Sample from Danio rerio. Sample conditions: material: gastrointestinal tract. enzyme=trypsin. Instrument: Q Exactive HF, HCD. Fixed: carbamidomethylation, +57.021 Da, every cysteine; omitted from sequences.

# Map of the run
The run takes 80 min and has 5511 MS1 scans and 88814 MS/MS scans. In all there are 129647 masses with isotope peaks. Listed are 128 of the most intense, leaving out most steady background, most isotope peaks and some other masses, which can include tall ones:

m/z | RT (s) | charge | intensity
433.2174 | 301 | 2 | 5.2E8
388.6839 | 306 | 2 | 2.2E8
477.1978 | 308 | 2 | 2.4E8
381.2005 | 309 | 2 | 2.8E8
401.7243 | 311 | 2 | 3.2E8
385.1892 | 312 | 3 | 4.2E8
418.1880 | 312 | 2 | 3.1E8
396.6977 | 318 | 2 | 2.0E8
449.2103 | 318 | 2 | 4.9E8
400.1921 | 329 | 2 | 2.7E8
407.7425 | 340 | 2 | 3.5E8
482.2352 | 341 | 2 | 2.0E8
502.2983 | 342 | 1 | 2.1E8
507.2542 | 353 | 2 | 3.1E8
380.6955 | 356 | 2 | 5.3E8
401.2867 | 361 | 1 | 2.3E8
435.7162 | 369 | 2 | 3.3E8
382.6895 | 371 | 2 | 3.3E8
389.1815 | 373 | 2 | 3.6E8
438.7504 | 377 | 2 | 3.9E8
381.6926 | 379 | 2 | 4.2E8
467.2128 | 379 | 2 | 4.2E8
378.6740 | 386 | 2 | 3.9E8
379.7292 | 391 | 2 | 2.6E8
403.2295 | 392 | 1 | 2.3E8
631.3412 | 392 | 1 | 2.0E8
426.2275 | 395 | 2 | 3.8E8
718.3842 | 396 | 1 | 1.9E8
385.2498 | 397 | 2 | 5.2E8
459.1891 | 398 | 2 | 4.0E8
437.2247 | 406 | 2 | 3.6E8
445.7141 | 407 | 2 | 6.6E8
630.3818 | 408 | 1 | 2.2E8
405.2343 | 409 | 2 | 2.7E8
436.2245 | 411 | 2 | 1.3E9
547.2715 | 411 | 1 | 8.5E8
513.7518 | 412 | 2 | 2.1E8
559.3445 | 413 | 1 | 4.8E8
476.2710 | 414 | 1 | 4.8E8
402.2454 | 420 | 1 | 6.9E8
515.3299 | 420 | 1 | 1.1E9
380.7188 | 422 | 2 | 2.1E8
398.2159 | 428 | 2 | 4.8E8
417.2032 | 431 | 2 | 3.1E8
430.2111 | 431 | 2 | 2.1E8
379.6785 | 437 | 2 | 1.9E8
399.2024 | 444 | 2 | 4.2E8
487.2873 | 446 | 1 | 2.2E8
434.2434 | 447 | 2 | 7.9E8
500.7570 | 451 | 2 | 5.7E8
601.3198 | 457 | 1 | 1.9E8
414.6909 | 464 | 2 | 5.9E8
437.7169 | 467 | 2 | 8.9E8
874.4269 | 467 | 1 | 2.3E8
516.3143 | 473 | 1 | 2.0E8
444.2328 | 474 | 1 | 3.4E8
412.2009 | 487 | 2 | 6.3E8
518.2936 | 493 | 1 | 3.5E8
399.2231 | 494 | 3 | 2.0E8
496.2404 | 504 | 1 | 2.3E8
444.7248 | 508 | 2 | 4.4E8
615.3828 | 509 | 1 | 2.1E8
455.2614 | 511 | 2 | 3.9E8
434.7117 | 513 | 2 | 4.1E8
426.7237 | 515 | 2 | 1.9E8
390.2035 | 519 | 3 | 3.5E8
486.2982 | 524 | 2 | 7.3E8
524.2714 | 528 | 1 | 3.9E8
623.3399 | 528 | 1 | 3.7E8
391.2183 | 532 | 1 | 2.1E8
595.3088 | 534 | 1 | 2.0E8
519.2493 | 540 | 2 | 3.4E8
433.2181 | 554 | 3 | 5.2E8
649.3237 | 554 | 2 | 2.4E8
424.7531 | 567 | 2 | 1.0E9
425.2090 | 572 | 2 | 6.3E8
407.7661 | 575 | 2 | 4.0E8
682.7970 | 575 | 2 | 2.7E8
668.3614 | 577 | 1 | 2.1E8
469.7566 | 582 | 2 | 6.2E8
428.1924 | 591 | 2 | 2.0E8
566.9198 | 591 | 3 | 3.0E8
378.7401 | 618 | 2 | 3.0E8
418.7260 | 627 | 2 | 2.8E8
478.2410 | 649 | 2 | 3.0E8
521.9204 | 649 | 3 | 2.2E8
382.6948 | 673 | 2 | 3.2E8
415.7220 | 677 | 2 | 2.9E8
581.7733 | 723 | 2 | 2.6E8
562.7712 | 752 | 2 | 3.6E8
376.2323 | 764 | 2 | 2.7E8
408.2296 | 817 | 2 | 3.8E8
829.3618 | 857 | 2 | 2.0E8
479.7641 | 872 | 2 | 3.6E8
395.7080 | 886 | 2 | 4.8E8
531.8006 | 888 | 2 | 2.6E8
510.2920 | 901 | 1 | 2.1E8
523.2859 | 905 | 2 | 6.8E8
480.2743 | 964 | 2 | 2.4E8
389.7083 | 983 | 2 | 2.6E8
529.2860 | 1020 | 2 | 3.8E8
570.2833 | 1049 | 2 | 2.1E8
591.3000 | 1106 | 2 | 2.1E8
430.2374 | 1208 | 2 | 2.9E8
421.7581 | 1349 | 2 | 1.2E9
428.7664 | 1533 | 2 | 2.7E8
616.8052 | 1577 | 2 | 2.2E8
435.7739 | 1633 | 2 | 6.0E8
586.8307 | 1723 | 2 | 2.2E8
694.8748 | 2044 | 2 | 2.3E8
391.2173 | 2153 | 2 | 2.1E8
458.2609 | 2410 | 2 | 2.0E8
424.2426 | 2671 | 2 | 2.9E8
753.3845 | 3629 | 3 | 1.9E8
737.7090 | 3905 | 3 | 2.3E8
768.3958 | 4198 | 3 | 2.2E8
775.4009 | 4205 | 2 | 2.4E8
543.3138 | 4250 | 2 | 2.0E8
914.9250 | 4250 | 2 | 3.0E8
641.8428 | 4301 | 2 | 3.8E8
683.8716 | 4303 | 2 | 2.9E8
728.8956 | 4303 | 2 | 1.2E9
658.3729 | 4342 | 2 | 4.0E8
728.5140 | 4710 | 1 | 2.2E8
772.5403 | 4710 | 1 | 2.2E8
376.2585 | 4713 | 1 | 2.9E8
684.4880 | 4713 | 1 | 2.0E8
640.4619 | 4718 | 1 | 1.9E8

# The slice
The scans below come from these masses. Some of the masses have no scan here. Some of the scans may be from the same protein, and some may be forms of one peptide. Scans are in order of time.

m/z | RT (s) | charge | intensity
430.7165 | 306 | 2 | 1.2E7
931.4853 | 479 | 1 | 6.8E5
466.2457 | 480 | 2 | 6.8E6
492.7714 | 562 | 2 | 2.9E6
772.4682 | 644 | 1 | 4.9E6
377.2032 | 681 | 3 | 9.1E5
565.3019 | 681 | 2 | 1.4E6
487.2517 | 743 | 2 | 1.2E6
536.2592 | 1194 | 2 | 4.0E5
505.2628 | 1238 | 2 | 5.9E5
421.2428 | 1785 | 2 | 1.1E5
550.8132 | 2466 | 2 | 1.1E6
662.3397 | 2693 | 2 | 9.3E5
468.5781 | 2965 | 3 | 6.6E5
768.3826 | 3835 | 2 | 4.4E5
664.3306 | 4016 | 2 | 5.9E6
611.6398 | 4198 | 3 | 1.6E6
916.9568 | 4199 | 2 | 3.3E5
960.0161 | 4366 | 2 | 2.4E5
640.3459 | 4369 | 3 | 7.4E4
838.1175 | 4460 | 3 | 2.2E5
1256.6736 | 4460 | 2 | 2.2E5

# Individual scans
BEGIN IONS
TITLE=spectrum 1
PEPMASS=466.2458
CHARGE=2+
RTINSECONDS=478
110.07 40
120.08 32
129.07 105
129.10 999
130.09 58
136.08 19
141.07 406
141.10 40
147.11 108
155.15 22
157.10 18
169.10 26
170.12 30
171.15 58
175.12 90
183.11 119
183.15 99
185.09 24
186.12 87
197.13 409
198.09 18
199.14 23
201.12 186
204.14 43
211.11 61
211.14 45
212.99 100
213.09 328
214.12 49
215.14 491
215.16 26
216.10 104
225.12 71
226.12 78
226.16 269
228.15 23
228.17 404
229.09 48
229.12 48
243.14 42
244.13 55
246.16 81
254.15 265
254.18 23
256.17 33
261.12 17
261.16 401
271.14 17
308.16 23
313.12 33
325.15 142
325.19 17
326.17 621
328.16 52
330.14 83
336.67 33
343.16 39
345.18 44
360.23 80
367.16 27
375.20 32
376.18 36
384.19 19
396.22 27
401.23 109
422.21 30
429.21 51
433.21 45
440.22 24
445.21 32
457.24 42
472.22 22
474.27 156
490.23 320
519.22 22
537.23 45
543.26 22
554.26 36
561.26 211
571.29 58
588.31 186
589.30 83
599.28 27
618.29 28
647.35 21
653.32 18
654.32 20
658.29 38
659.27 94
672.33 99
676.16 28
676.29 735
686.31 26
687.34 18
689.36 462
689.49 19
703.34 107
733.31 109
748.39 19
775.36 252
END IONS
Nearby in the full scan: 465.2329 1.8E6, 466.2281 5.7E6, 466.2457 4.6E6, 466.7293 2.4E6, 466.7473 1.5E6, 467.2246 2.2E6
Fragment assignments: 147.11 = y1, 261.16 = y2, 360.23 = y3, 474.27 = y4, 588.31 = y5, 689.36 = y6, 345.18 = y6++, 243.14 = b2, 129.10 = y1-H2O, 130.09 = y1-NH3, 244.13 = y2-NH3, 571.29 = y5-NH3, 672.33 = y6-NH3, 336.67 = y6-NH3++, 225.12 = b2-H2O, 326.17 = b3-H2O, 440.22 = b4-H2O, 554.26 = b5-H2O, 653.32 = b6-H2O, 215.14 = a2, 457.24 = parent-H2O++, 330.14 = int(TNN), 429.21 = int(TNNV)
Leading candidate: EITNNVNK
Confidence in the match: high
Source protein: Apolipoprotein Bb, tandem duplicate 1 isoform X1 (apobb.1, A0A8M2B7H0)

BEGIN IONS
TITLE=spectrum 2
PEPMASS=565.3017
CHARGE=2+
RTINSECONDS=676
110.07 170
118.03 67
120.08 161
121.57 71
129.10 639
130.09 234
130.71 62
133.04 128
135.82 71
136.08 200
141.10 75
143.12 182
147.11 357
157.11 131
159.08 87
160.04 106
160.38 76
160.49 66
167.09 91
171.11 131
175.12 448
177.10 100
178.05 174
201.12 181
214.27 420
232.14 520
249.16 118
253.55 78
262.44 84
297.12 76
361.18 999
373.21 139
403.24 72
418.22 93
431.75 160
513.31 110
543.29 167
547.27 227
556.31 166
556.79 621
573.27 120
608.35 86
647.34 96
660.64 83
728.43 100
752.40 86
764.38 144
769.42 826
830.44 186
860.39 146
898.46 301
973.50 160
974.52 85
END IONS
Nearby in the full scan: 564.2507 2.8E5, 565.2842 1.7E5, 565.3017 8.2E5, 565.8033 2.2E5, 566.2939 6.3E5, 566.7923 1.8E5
Fragment assignments: 175.12 = y1, 232.14 = y2, 361.18 = y3, 573.27 = y5, 973.50 = y9, 769.42 = b7, 898.46 = b8, 157.11 = y1-H2O, 752.40 = b7-NH3, 556.31 = parent-H2O++, 556.79 = parent-NH3++
Leading candidate: RLTSVPDEGR
Confidence in the match: very high
Source protein: Apolipoprotein Bb, tandem duplicate 1 isoform X1 (apobb.1, A0A8M2B7H0)

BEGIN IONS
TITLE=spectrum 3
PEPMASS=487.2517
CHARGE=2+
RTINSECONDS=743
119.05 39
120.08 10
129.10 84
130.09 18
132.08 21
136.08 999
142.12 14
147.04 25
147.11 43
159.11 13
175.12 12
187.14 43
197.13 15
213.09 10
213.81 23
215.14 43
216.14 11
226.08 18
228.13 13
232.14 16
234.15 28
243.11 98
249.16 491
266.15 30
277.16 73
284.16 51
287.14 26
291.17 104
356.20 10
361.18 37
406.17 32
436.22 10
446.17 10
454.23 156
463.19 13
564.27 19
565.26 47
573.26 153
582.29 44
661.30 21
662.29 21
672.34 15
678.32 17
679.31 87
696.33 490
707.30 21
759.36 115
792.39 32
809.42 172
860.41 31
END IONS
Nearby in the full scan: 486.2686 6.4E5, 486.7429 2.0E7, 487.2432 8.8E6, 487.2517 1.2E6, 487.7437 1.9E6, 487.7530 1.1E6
Relative to scan 2, the neutral mass is about 156.10 Da lighter. The peaks in common include that scan's y1, y2, y3 and y5.
Fragment assignments: 175.12 = y1, 232.14 = y2, 361.18 = y3, 573.26 = y5, 287.14 = y5++, 759.36 = y7, 860.41 = y8, 215.14 = b2, 197.13 = b2-H2O, 284.16 = b3-H2O, 187.14 = a2
Leading candidate: LTSVPDEGR
Confidence in the match: high
Source protein: Apolipoprotein Bb, tandem duplicate 1 isoform X1 (apobb.1, A0A8M2B7H0)

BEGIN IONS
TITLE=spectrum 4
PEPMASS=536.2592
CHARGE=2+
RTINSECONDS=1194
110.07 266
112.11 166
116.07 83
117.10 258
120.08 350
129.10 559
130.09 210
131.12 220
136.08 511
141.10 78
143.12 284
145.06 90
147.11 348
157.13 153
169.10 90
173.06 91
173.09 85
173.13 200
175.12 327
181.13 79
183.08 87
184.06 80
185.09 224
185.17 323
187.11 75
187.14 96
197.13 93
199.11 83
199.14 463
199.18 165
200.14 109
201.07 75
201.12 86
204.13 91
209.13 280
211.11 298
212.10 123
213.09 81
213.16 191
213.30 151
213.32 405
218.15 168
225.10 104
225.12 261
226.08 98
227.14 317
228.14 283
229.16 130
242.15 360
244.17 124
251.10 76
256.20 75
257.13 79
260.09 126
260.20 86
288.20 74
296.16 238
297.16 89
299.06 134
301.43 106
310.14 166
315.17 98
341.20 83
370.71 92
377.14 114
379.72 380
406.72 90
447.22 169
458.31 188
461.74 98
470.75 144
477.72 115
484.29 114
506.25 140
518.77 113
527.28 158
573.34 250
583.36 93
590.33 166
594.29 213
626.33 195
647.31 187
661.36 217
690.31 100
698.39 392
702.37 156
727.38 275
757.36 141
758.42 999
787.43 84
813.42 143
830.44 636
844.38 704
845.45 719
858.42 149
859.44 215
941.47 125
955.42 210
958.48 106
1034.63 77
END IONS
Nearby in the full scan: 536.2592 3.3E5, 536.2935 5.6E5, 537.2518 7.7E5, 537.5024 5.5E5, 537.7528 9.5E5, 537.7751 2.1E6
Fragment assignments: 147.11 = y1, 218.15 = y2, 447.22 = y4, 594.29 = y5, 757.36 = y6, 844.38 = y7, 228.14 = b2, 315.17 = b3, 129.10 = y1-H2O, 130.09 = y1-NH3, 201.12 = y2-NH3, 955.42 = y8-NH3, 477.72 = y8-H2O++, 211.11 = b2-NH3, 297.16 = b3-H2O, 200.14 = a2, 377.14 = int(FND), 120.08 = imm(F), 136.08 = imm(Y)
Leading candidate: VQSYFNDAK
Confidence in the match: very high
Source protein: Presenilin-associated rhomboid-like protein, mitochondrial isoform X1 (parlb, A0AC58HE40)

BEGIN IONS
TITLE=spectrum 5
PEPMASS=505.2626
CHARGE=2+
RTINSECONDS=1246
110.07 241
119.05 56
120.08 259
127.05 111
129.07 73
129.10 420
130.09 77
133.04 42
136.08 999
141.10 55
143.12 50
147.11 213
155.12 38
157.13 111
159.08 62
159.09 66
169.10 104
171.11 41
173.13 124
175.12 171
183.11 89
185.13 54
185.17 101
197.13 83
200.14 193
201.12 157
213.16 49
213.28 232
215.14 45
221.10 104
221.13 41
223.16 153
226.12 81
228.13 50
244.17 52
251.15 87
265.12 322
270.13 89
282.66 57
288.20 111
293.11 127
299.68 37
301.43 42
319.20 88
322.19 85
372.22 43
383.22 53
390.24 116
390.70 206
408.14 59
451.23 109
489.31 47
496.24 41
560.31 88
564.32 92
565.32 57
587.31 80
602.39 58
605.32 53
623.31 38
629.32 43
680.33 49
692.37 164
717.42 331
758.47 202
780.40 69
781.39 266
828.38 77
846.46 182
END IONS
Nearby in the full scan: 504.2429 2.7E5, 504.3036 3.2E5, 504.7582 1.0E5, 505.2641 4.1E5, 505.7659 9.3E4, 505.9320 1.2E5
Fragment assignments: 147.11 = y1, 319.20 = y3, 390.24 = y4, 489.31 = y5, 602.39 = y6, 717.42 = y7, 846.46 = y8, 293.11 = b2, 408.14 = b3, 129.10 = y1-H2O, 130.09 = y1-NH3, 200.14 = y2-H2O, 201.12 = y2-NH3, 372.22 = y4-H2O, 265.12 = a2, 136.08 = imm(Y)
Leading candidate: YEDLVATAK
Confidence in the match: very high
Source protein: Apolipoprotein Bb, tandem duplicate 1 isoform X1 (apobb.1, A0A8M2B7H0)

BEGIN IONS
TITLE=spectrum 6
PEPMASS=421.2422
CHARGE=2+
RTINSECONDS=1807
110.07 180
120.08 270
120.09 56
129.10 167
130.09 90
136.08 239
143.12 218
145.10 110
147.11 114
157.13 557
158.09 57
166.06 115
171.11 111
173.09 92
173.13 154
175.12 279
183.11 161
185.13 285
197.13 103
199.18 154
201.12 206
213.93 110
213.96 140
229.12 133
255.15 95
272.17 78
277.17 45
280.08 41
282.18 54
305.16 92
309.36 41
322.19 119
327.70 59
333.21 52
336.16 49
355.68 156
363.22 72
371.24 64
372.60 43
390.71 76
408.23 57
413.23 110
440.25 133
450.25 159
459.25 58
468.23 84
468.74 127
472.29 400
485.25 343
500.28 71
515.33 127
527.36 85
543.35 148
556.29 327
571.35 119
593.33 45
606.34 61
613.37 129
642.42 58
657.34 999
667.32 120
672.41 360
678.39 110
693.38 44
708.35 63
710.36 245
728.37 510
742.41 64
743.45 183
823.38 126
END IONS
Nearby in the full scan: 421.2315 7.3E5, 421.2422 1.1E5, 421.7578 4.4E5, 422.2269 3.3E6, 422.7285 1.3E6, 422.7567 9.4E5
Fragment assignments: 175.12 = y1, 272.17 = y2, 371.24 = y3, 500.28 = y4, 613.37 = y5, 742.41 = y6, 229.12 = b2, 158.09 = y1-NH3, 255.15 = y2-NH3, 201.12 = a2
Leading candidate: VEIEVPR
Confidence in the match: high
Source protein: Apolipoprotein Bb, tandem duplicate 1 isoform X1 (apobb.1, A0A8M2B7H0)

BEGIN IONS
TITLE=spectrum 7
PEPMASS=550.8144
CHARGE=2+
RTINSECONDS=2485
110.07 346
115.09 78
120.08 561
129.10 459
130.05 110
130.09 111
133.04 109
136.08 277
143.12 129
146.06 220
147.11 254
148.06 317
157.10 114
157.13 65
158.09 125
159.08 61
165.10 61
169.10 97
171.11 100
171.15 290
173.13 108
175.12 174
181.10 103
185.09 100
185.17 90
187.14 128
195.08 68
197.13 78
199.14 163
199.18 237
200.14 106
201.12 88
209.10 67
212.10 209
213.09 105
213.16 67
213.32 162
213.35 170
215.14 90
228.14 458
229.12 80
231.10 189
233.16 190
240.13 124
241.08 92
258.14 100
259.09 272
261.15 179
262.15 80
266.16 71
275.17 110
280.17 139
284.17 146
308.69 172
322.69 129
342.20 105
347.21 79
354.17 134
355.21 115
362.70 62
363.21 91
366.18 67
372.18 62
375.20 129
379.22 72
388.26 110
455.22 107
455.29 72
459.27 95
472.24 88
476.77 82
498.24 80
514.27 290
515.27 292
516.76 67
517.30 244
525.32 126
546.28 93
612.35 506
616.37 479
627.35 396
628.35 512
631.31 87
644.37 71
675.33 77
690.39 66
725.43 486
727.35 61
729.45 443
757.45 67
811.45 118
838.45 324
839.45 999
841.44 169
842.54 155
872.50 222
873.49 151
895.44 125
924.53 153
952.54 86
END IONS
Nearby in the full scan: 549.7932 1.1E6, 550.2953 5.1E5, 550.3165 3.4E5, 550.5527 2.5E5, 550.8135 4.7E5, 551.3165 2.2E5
Fragment assignments: 147.11 = y1, 275.17 = y2, 388.26 = y3, 517.30 = y4, 616.37 = y5, 308.69 = y5++, 729.45 = y6, 842.54 = y7, 259.09 = b2, 372.18 = b3, 129.10 = y1-H2O, 130.09 = y1-NH3, 258.14 = y2-NH3, 241.08 = b2-H2O, 354.17 = b3-H2O, 231.10 = a2
Leading candidate: EEIIVEIQK
Confidence in the match: very high
Source protein: Apolipoprotein Bb, tandem duplicate 1 isoform X1 (apobb.1, A0A8M2B7H0)

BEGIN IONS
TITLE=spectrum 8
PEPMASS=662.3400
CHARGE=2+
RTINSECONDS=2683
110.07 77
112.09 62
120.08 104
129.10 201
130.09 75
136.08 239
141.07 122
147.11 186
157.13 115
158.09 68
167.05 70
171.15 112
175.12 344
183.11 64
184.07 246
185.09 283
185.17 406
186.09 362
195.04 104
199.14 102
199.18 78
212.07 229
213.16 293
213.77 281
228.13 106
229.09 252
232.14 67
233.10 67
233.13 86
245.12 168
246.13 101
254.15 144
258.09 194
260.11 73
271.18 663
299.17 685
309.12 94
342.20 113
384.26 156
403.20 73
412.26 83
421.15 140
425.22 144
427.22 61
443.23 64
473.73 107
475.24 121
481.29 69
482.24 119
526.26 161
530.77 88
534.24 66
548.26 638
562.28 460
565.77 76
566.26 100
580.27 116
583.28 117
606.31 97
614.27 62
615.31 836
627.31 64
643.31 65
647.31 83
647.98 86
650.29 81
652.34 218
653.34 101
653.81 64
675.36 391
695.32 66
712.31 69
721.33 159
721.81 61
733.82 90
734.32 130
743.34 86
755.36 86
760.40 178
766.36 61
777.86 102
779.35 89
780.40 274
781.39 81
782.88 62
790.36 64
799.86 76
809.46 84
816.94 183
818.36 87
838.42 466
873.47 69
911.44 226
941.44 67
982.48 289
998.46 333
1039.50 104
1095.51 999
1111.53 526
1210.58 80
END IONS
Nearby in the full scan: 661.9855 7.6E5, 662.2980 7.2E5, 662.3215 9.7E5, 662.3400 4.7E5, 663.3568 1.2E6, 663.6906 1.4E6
Fragment assignments: 175.12 = y1, 652.34 = y5, 780.40 = y6, 911.44 = y7, 982.48 = y8, 1111.53 = y9, 1210.58 = y10, 213.16 = b2, 342.20 = b3, 158.09 = y1-NH3, 526.26 = b5-H2O, 185.17 = a2, 653.34 = parent-H2O++, 112.09 = imm(R-NH3), 136.08 = imm(Y)
Leading candidate: IVEAMQSYINR
Confidence in the match: very high
Source protein: Apolipoprotein Bb, tandem duplicate 1 isoform X1 (apobb.1, A0A8M2B7H0)

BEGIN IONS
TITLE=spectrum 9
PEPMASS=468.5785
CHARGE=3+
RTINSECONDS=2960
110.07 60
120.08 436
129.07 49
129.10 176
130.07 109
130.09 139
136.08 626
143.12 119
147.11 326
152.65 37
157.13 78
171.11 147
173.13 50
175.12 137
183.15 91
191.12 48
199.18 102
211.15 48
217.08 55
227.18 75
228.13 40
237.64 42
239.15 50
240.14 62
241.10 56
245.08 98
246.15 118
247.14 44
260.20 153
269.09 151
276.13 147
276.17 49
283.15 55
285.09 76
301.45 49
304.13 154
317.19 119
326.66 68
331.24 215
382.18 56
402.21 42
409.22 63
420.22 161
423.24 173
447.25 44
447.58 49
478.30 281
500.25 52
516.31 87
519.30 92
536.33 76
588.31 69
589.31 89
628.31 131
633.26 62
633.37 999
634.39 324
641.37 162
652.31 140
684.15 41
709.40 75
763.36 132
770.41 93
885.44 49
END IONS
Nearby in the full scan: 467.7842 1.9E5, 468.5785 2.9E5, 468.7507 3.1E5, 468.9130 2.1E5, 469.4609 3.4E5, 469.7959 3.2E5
Fragment assignments: 147.11 = y1, 260.20 = y2, 331.24 = y3, 478.30 = y4, 641.37 = y5, 770.41 = y6, 885.44 = y7, 420.22 = b3, 519.30 = b4, 763.36 = b6, 129.10 = y1-H2O, 130.09 = y1-NH3, 239.15 = b2-H2O, 240.14 = b2-NH3, 402.21 = b3-H2O, 382.18 = int(YFA), 120.08 = imm(F), 136.08 = imm(Y)
Leading candidate: KQYVDEYFAIK
Confidence in the match: very high
Source protein: Apolipoprotein Bb, tandem duplicate 1 isoform X1 (apobb.1, A0A8M2B7H0)

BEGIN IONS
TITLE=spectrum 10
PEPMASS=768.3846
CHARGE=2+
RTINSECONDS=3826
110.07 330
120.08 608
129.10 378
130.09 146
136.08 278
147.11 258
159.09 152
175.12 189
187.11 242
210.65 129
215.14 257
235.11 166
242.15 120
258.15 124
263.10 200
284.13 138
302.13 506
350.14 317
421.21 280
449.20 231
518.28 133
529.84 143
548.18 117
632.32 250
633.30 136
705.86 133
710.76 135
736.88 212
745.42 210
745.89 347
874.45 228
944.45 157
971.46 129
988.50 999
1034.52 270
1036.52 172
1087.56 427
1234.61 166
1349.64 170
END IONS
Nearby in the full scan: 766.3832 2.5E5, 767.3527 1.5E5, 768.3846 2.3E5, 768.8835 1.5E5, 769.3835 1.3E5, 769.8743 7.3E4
Fragment assignments: 147.11 = y1, 518.28 = y4, 632.32 = y5, 745.42 = y6, 874.45 = y7, 988.50 = y8, 1087.56 = y9, 1234.61 = y10, 1349.64 = y11, 187.11 = b2, 302.13 = b3, 449.20 = b4, 129.10 = y1-H2O, 130.09 = y1-NH3, 258.15 = y2-H2O, 971.46 = y8-NH3, 284.13 = b3-H2O, 421.21 = a4, 263.10 = int(DF), 350.14 = int(SDF), 120.08 = imm(F)
Leading candidate: VSDFVNELNLEEK
Confidence in the match: very high
Source protein: Apolipoprotein Bb, tandem duplicate 1 isoform X1 (apobb.1, A0A8M2B7H0)

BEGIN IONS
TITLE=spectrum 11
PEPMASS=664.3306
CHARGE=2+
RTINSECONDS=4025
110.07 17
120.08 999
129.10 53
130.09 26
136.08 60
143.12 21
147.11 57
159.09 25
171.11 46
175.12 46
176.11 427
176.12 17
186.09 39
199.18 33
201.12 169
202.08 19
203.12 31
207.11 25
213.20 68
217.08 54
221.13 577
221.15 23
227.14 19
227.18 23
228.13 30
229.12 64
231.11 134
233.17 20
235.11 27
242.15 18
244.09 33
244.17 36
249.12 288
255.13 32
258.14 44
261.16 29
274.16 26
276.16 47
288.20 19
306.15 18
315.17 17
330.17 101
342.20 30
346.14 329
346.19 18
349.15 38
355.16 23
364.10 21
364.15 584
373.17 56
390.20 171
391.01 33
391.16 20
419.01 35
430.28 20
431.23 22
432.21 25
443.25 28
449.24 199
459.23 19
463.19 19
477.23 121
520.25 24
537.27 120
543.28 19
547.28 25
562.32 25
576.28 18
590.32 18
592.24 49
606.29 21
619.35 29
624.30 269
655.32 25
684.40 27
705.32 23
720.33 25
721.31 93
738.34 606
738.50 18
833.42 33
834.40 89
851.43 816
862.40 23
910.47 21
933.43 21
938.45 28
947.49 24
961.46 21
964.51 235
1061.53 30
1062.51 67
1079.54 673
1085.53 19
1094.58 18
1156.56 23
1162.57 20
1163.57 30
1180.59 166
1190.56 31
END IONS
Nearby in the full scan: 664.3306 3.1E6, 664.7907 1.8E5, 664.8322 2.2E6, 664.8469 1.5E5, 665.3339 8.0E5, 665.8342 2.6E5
Fragment assignments: 147.11 = y1, 276.16 = y2, 390.20 = y3, 537.27 = y4, 624.30 = y5, 738.34 = y6, 851.43 = y7, 964.51 = y8, 1079.54 = y9, 1180.59 = y10, 249.12 = b2, 364.15 = b3, 477.23 = b4, 590.32 = b5, 129.10 = y1-H2O, 130.09 = y1-NH3, 258.14 = y2-H2O, 373.17 = y3-NH3, 520.25 = y4-NH3, 606.29 = y5-H2O, 720.33 = y6-H2O, 721.31 = y6-NH3, 833.42 = y7-H2O, 834.40 = y7-NH3, 947.49 = y8-NH3, 1061.53 = y9-H2O, 1062.51 = y9-NH3, 1162.57 = y10-H2O, 1163.57 = y10-NH3, 231.11 = b2-H2O, 346.14 = b3-H2O, 459.23 = b4-H2O, 221.13 = a2, 449.24 = a4, 562.32 = a5, 655.32 = parent-H2O++, 199.18 = int(IL-CO), 201.12 = int(DI-CO), 202.08 = int(NS), 207.11 = int(SF-CO), 217.08 = int(TD), 227.18 = int(IL), 228.13 = int(LN), 229.12 = int(DI), 235.11 = int(SF), 244.09 = int(NE), 315.17 = int(LNS), 330.17 = int(TDI), 342.20 = int(DIL), 349.15 = int(NSF), 443.25 = int(TDIL), 463.19 = int(NSFN), 120.08 = imm(F)
Leading candidate: FTDILNSFNEK
Confidence in the match: very high
Source protein: Apolipoprotein Bb, tandem duplicate 1 isoform X1 (apobb.1, A0A8M2B7H0)

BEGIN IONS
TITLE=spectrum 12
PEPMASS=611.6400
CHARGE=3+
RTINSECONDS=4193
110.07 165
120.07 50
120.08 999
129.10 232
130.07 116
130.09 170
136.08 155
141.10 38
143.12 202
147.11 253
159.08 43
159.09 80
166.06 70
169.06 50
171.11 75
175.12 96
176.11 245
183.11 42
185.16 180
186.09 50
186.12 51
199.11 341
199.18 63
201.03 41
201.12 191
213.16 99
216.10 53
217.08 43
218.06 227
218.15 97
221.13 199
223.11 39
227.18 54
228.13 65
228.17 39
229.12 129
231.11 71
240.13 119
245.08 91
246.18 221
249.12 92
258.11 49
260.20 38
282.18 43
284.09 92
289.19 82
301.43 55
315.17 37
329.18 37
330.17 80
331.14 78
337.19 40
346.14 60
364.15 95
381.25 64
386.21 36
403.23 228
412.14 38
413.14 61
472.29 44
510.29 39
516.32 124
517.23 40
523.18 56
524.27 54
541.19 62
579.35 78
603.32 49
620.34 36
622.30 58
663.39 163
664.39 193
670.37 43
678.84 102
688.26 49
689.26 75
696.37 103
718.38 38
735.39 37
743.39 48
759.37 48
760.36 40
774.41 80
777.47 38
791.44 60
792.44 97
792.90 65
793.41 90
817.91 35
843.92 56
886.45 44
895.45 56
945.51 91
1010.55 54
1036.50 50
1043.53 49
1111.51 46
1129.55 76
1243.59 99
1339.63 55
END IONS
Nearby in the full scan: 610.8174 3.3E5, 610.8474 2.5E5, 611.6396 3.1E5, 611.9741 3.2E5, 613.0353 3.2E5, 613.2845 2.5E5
Relative to scan 11, this peptide measures about 505.25 Da heavier. The peaks in common include that scan's b2, b3 and y1. Moved by the same mass: that scan's y3 to 895.45 (y7 here), y5 to 1129.55 (y9 here), y6 to 1243.59 (y10 here).
Fragment assignments: 147.11 = y1, 246.18 = y2, 524.27 = y4, 895.45 = y7, 1129.55 = y9, 1243.59 = y10, 622.30 = y10++, 678.84 = y11++, 735.39 = y12++, 792.90 = y13++, 249.12 = b2, 364.15 = b3, 129.10 = y1-H2O, 130.09 = y1-NH3, 228.17 = y2-H2O, 231.11 = b2-H2O, 346.14 = b3-H2O, 221.13 = a2, 315.17 = int(LNS), 330.17 = int(TDI), 120.08 = imm(F), 136.08 = imm(Y), 793.41 = y13++ isotope
Leading candidate: FTDILNSFNEKYDVK
Confidence in the match: very high
Source protein: Apolipoprotein Bb, tandem duplicate 1 isoform X1 (apobb.1, A0A8M2B7H0)

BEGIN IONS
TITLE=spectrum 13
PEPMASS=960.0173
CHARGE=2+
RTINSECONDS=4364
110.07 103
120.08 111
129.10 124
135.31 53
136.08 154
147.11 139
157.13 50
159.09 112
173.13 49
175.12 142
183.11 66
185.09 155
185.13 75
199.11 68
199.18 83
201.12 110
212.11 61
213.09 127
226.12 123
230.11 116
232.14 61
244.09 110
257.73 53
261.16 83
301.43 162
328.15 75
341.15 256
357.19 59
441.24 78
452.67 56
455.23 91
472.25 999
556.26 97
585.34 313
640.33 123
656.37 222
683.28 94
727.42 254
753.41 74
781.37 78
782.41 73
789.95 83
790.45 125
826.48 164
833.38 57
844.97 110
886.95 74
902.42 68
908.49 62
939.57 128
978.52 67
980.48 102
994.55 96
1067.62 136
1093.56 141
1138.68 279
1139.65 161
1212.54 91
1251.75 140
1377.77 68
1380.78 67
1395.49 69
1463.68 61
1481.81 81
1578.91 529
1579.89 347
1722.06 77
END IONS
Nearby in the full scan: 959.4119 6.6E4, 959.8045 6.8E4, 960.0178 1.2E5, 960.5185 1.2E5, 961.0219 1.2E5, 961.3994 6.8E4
Fragment assignments: 147.11 = y1, 261.16 = y2, 472.25 = y4, 585.34 = y5, 656.37 = y6, 727.42 = y7, 826.48 = y8, 939.57 = y9, 1067.62 = y10, 1138.68 = y11, 1251.75 = y12, 1380.78 = y13, 1481.81 = y14, 1578.91 = y15, 789.95 = y15++, 213.09 = b2, 341.15 = b3, 781.37 = b7, 980.48 = b9, 1093.56 = b10, 129.10 = y1-H2O, 357.19 = y3-H2O, 455.23 = y4-NH3, 844.97 = y16-H2O++, 185.09 = a2, 157.13 = int(LA-CO), 185.13 = int(LA), 199.11 = int(PT), 212.11 = int(PN), 226.12 = int(PQ), 328.15 = int(PTE), 441.24 = int(PTEL), 640.33 = int(PTELAQ), 790.45 = y15++ isotope
Leading candidate: DPQPTELAQLVAALPNNK
Confidence in the match: very high
Source protein: Apolipoprotein Bb, tandem duplicate 1 isoform X1 (apobb.1, A0A8M2B7H0)

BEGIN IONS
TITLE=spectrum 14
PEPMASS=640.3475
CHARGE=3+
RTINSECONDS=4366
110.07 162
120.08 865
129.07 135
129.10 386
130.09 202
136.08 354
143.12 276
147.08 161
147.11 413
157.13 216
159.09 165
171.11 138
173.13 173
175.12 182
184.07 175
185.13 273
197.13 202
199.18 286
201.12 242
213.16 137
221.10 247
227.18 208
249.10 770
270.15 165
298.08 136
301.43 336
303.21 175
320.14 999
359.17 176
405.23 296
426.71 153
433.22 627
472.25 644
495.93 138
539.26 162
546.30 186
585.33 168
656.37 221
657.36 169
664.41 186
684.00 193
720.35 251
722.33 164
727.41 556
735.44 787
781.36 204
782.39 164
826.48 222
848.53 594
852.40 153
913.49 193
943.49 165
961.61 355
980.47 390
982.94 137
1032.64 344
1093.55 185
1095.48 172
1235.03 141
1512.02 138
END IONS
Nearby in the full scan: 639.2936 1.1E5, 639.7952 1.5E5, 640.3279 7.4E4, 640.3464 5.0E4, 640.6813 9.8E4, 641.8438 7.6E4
Same neutral mass as scan 13, at another charge and at about the same time. Shared peaks include scan 13's b9, b10, y1, y4, y5, y6, y7 and y8.
Fragment assignments: 147.11 = y1, 472.25 = y4, 585.33 = y5, 656.37 = y6, 727.41 = y7, 826.48 = y8, 539.26 = b5, 852.40 = b8, 980.47 = b9, 1093.55 = b10, 129.10 = y1-H2O, 130.09 = y1-NH3, 405.23 = y8-NH3++
Leading candidate: DPQPTELAQLVAALPNNK
Confidence in the match: very high
Source protein: Apolipoprotein Bb, tandem duplicate 1 isoform X1 (apobb.1, A0A8M2B7H0)

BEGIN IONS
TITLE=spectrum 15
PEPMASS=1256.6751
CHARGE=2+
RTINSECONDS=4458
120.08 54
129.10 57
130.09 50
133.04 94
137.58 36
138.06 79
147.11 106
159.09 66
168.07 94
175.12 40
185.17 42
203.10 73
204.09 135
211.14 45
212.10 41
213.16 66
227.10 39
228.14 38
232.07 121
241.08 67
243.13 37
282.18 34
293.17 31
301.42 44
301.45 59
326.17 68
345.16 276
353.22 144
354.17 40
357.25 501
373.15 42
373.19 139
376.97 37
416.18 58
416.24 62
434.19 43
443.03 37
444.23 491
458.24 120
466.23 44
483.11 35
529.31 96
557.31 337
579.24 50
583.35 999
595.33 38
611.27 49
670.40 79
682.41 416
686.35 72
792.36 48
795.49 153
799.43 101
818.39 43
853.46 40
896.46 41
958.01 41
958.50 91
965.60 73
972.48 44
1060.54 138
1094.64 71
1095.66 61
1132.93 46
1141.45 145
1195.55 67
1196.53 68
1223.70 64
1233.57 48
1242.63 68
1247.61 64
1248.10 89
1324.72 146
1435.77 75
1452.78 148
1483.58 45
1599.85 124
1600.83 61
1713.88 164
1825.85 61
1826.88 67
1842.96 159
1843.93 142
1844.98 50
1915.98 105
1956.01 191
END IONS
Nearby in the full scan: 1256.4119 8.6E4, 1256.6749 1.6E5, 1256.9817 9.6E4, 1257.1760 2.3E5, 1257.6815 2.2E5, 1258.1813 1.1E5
Fragment assignments: 147.11 = y1, 357.25 = y3, 583.35 = y5, 682.41 = y6, 795.49 = y7, 965.60 = y9, 1094.64 = y10, 1223.70 = y11, 1324.72 = y12, 1452.78 = y13, 1599.85 = y14, 1713.88 = y15, 1842.96 = y16, 1956.01 = y17, 213.16 = b2, 373.19 = b3, 444.23 = b4, 557.31 = b5, 670.40 = b6, 799.43 = b7, 1060.54 = b9, 129.10 = y1-H2O, 130.09 = y1-NH3, 1435.77 = y13-NH3, 896.46 = b8-NH3, 185.17 = a2, 416.24 = a4, 529.31 = a5, 211.14 = int(PL), 227.10 = int(PE), 232.07 = int(CA), 243.13 = int(LE), 326.17 = int(VPE), 345.16 = int(ICA), 458.24 = int(ICAI), 120.08 = imm(F), 133.04 = imm(C(cam))
Leading candidate: VICAILENFQTEEGIIVPEPLK
Confidence in the match: very high
Source protein: Serine--tRNA ligase, cytoplasmic (sars1, Q6DRC0)

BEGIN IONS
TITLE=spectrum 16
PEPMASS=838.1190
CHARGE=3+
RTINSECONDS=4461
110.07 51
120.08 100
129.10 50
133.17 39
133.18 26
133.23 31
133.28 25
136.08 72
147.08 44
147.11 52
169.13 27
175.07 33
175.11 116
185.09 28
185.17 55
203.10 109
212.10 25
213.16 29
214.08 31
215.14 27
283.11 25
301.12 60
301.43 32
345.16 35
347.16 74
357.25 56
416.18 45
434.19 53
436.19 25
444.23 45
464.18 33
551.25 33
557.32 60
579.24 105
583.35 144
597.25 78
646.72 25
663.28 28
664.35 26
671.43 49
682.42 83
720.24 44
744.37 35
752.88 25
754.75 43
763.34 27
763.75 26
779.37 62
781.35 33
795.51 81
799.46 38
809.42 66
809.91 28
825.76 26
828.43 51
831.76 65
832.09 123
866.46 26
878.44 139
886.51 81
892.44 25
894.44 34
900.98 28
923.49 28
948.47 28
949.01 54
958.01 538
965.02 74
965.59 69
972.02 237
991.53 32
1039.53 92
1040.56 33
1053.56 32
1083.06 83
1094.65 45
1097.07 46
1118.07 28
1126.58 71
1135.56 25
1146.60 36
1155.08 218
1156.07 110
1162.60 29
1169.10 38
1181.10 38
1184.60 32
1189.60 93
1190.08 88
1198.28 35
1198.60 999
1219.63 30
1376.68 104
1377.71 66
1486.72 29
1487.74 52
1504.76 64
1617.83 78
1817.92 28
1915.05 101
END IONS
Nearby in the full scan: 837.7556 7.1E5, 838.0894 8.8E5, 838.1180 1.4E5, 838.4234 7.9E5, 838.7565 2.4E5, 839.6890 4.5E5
The same neutral mass as scan 15, at another charge and at about the same time. Recurring here: scan 15's b4, b5, y1, y3, y5, y6, y7 and y10.
Fragment assignments: 147.11 = y1, 357.25 = y3, 583.35 = y5, 682.42 = y6, 795.51 = y7, 1094.65 = y10, 213.16 = b2, 444.23 = b4, 557.32 = b5, 129.10 = y1-H2O, 185.17 = a2, 345.16 = int(ICA), 120.08 = imm(F)
Leading candidate: VICAILENFQTEEGIIVPEPLK
Confidence in the match: high
Source protein: Serine--tRNA ligase, cytoplasmic (sars1, Q6DRC0)

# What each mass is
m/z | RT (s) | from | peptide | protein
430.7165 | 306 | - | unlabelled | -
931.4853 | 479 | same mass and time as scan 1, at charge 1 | EITNNVNK | apobb.1
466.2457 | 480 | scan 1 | EITNNVNK | apobb.1
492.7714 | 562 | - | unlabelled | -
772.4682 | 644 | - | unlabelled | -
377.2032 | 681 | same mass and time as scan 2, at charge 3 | RLTSVPDEGR | apobb.1
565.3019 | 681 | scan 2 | RLTSVPDEGR | apobb.1
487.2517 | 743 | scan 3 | LTSVPDEGR | apobb.1
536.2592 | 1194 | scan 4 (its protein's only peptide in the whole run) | VQSYFNDAK | parlb (rests on one peptide)
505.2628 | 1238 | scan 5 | YEDLVATAK | apobb.1
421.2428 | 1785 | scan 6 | VEIEVPR | apobb.1
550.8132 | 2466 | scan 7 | EEIIVEIQK | apobb.1
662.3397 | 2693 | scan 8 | IVEAMQSYINR | apobb.1
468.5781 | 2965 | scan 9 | KQYVDEYFAIK | apobb.1
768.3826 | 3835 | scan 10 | VSDFVNELNLEEK | apobb.1
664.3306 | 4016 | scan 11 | FTDILNSFNEK | apobb.1
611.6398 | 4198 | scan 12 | FTDILNSFNEKYDVK | apobb.1
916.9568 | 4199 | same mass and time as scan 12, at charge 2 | FTDILNSFNEKYDVK | apobb.1
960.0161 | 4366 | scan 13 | DPQPTELAQLVAALPNNK | apobb.1
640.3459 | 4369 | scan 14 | DPQPTELAQLVAALPNNK | apobb.1
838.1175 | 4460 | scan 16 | VICAILENFQTEEGIIVPEPLK | sars1
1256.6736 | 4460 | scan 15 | VICAILENFQTEEGIIVPEPLK | sars1

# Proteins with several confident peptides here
- Scans 1, 2, 3, 5, 6, 7, 8, 9, 10, 11, 12, 13 and 14: 12 peptides of Apolipoprotein Bb, tandem duplicate 1 isoform X1 (apobb.1, A0A8M2B7H0). These scans cover residues 63-69, 513-522, 549-566, 723-730, 1730-1738, 1953-1972, 1977-1989, 2057-2071 and 2101-2111 of its 3739 residues.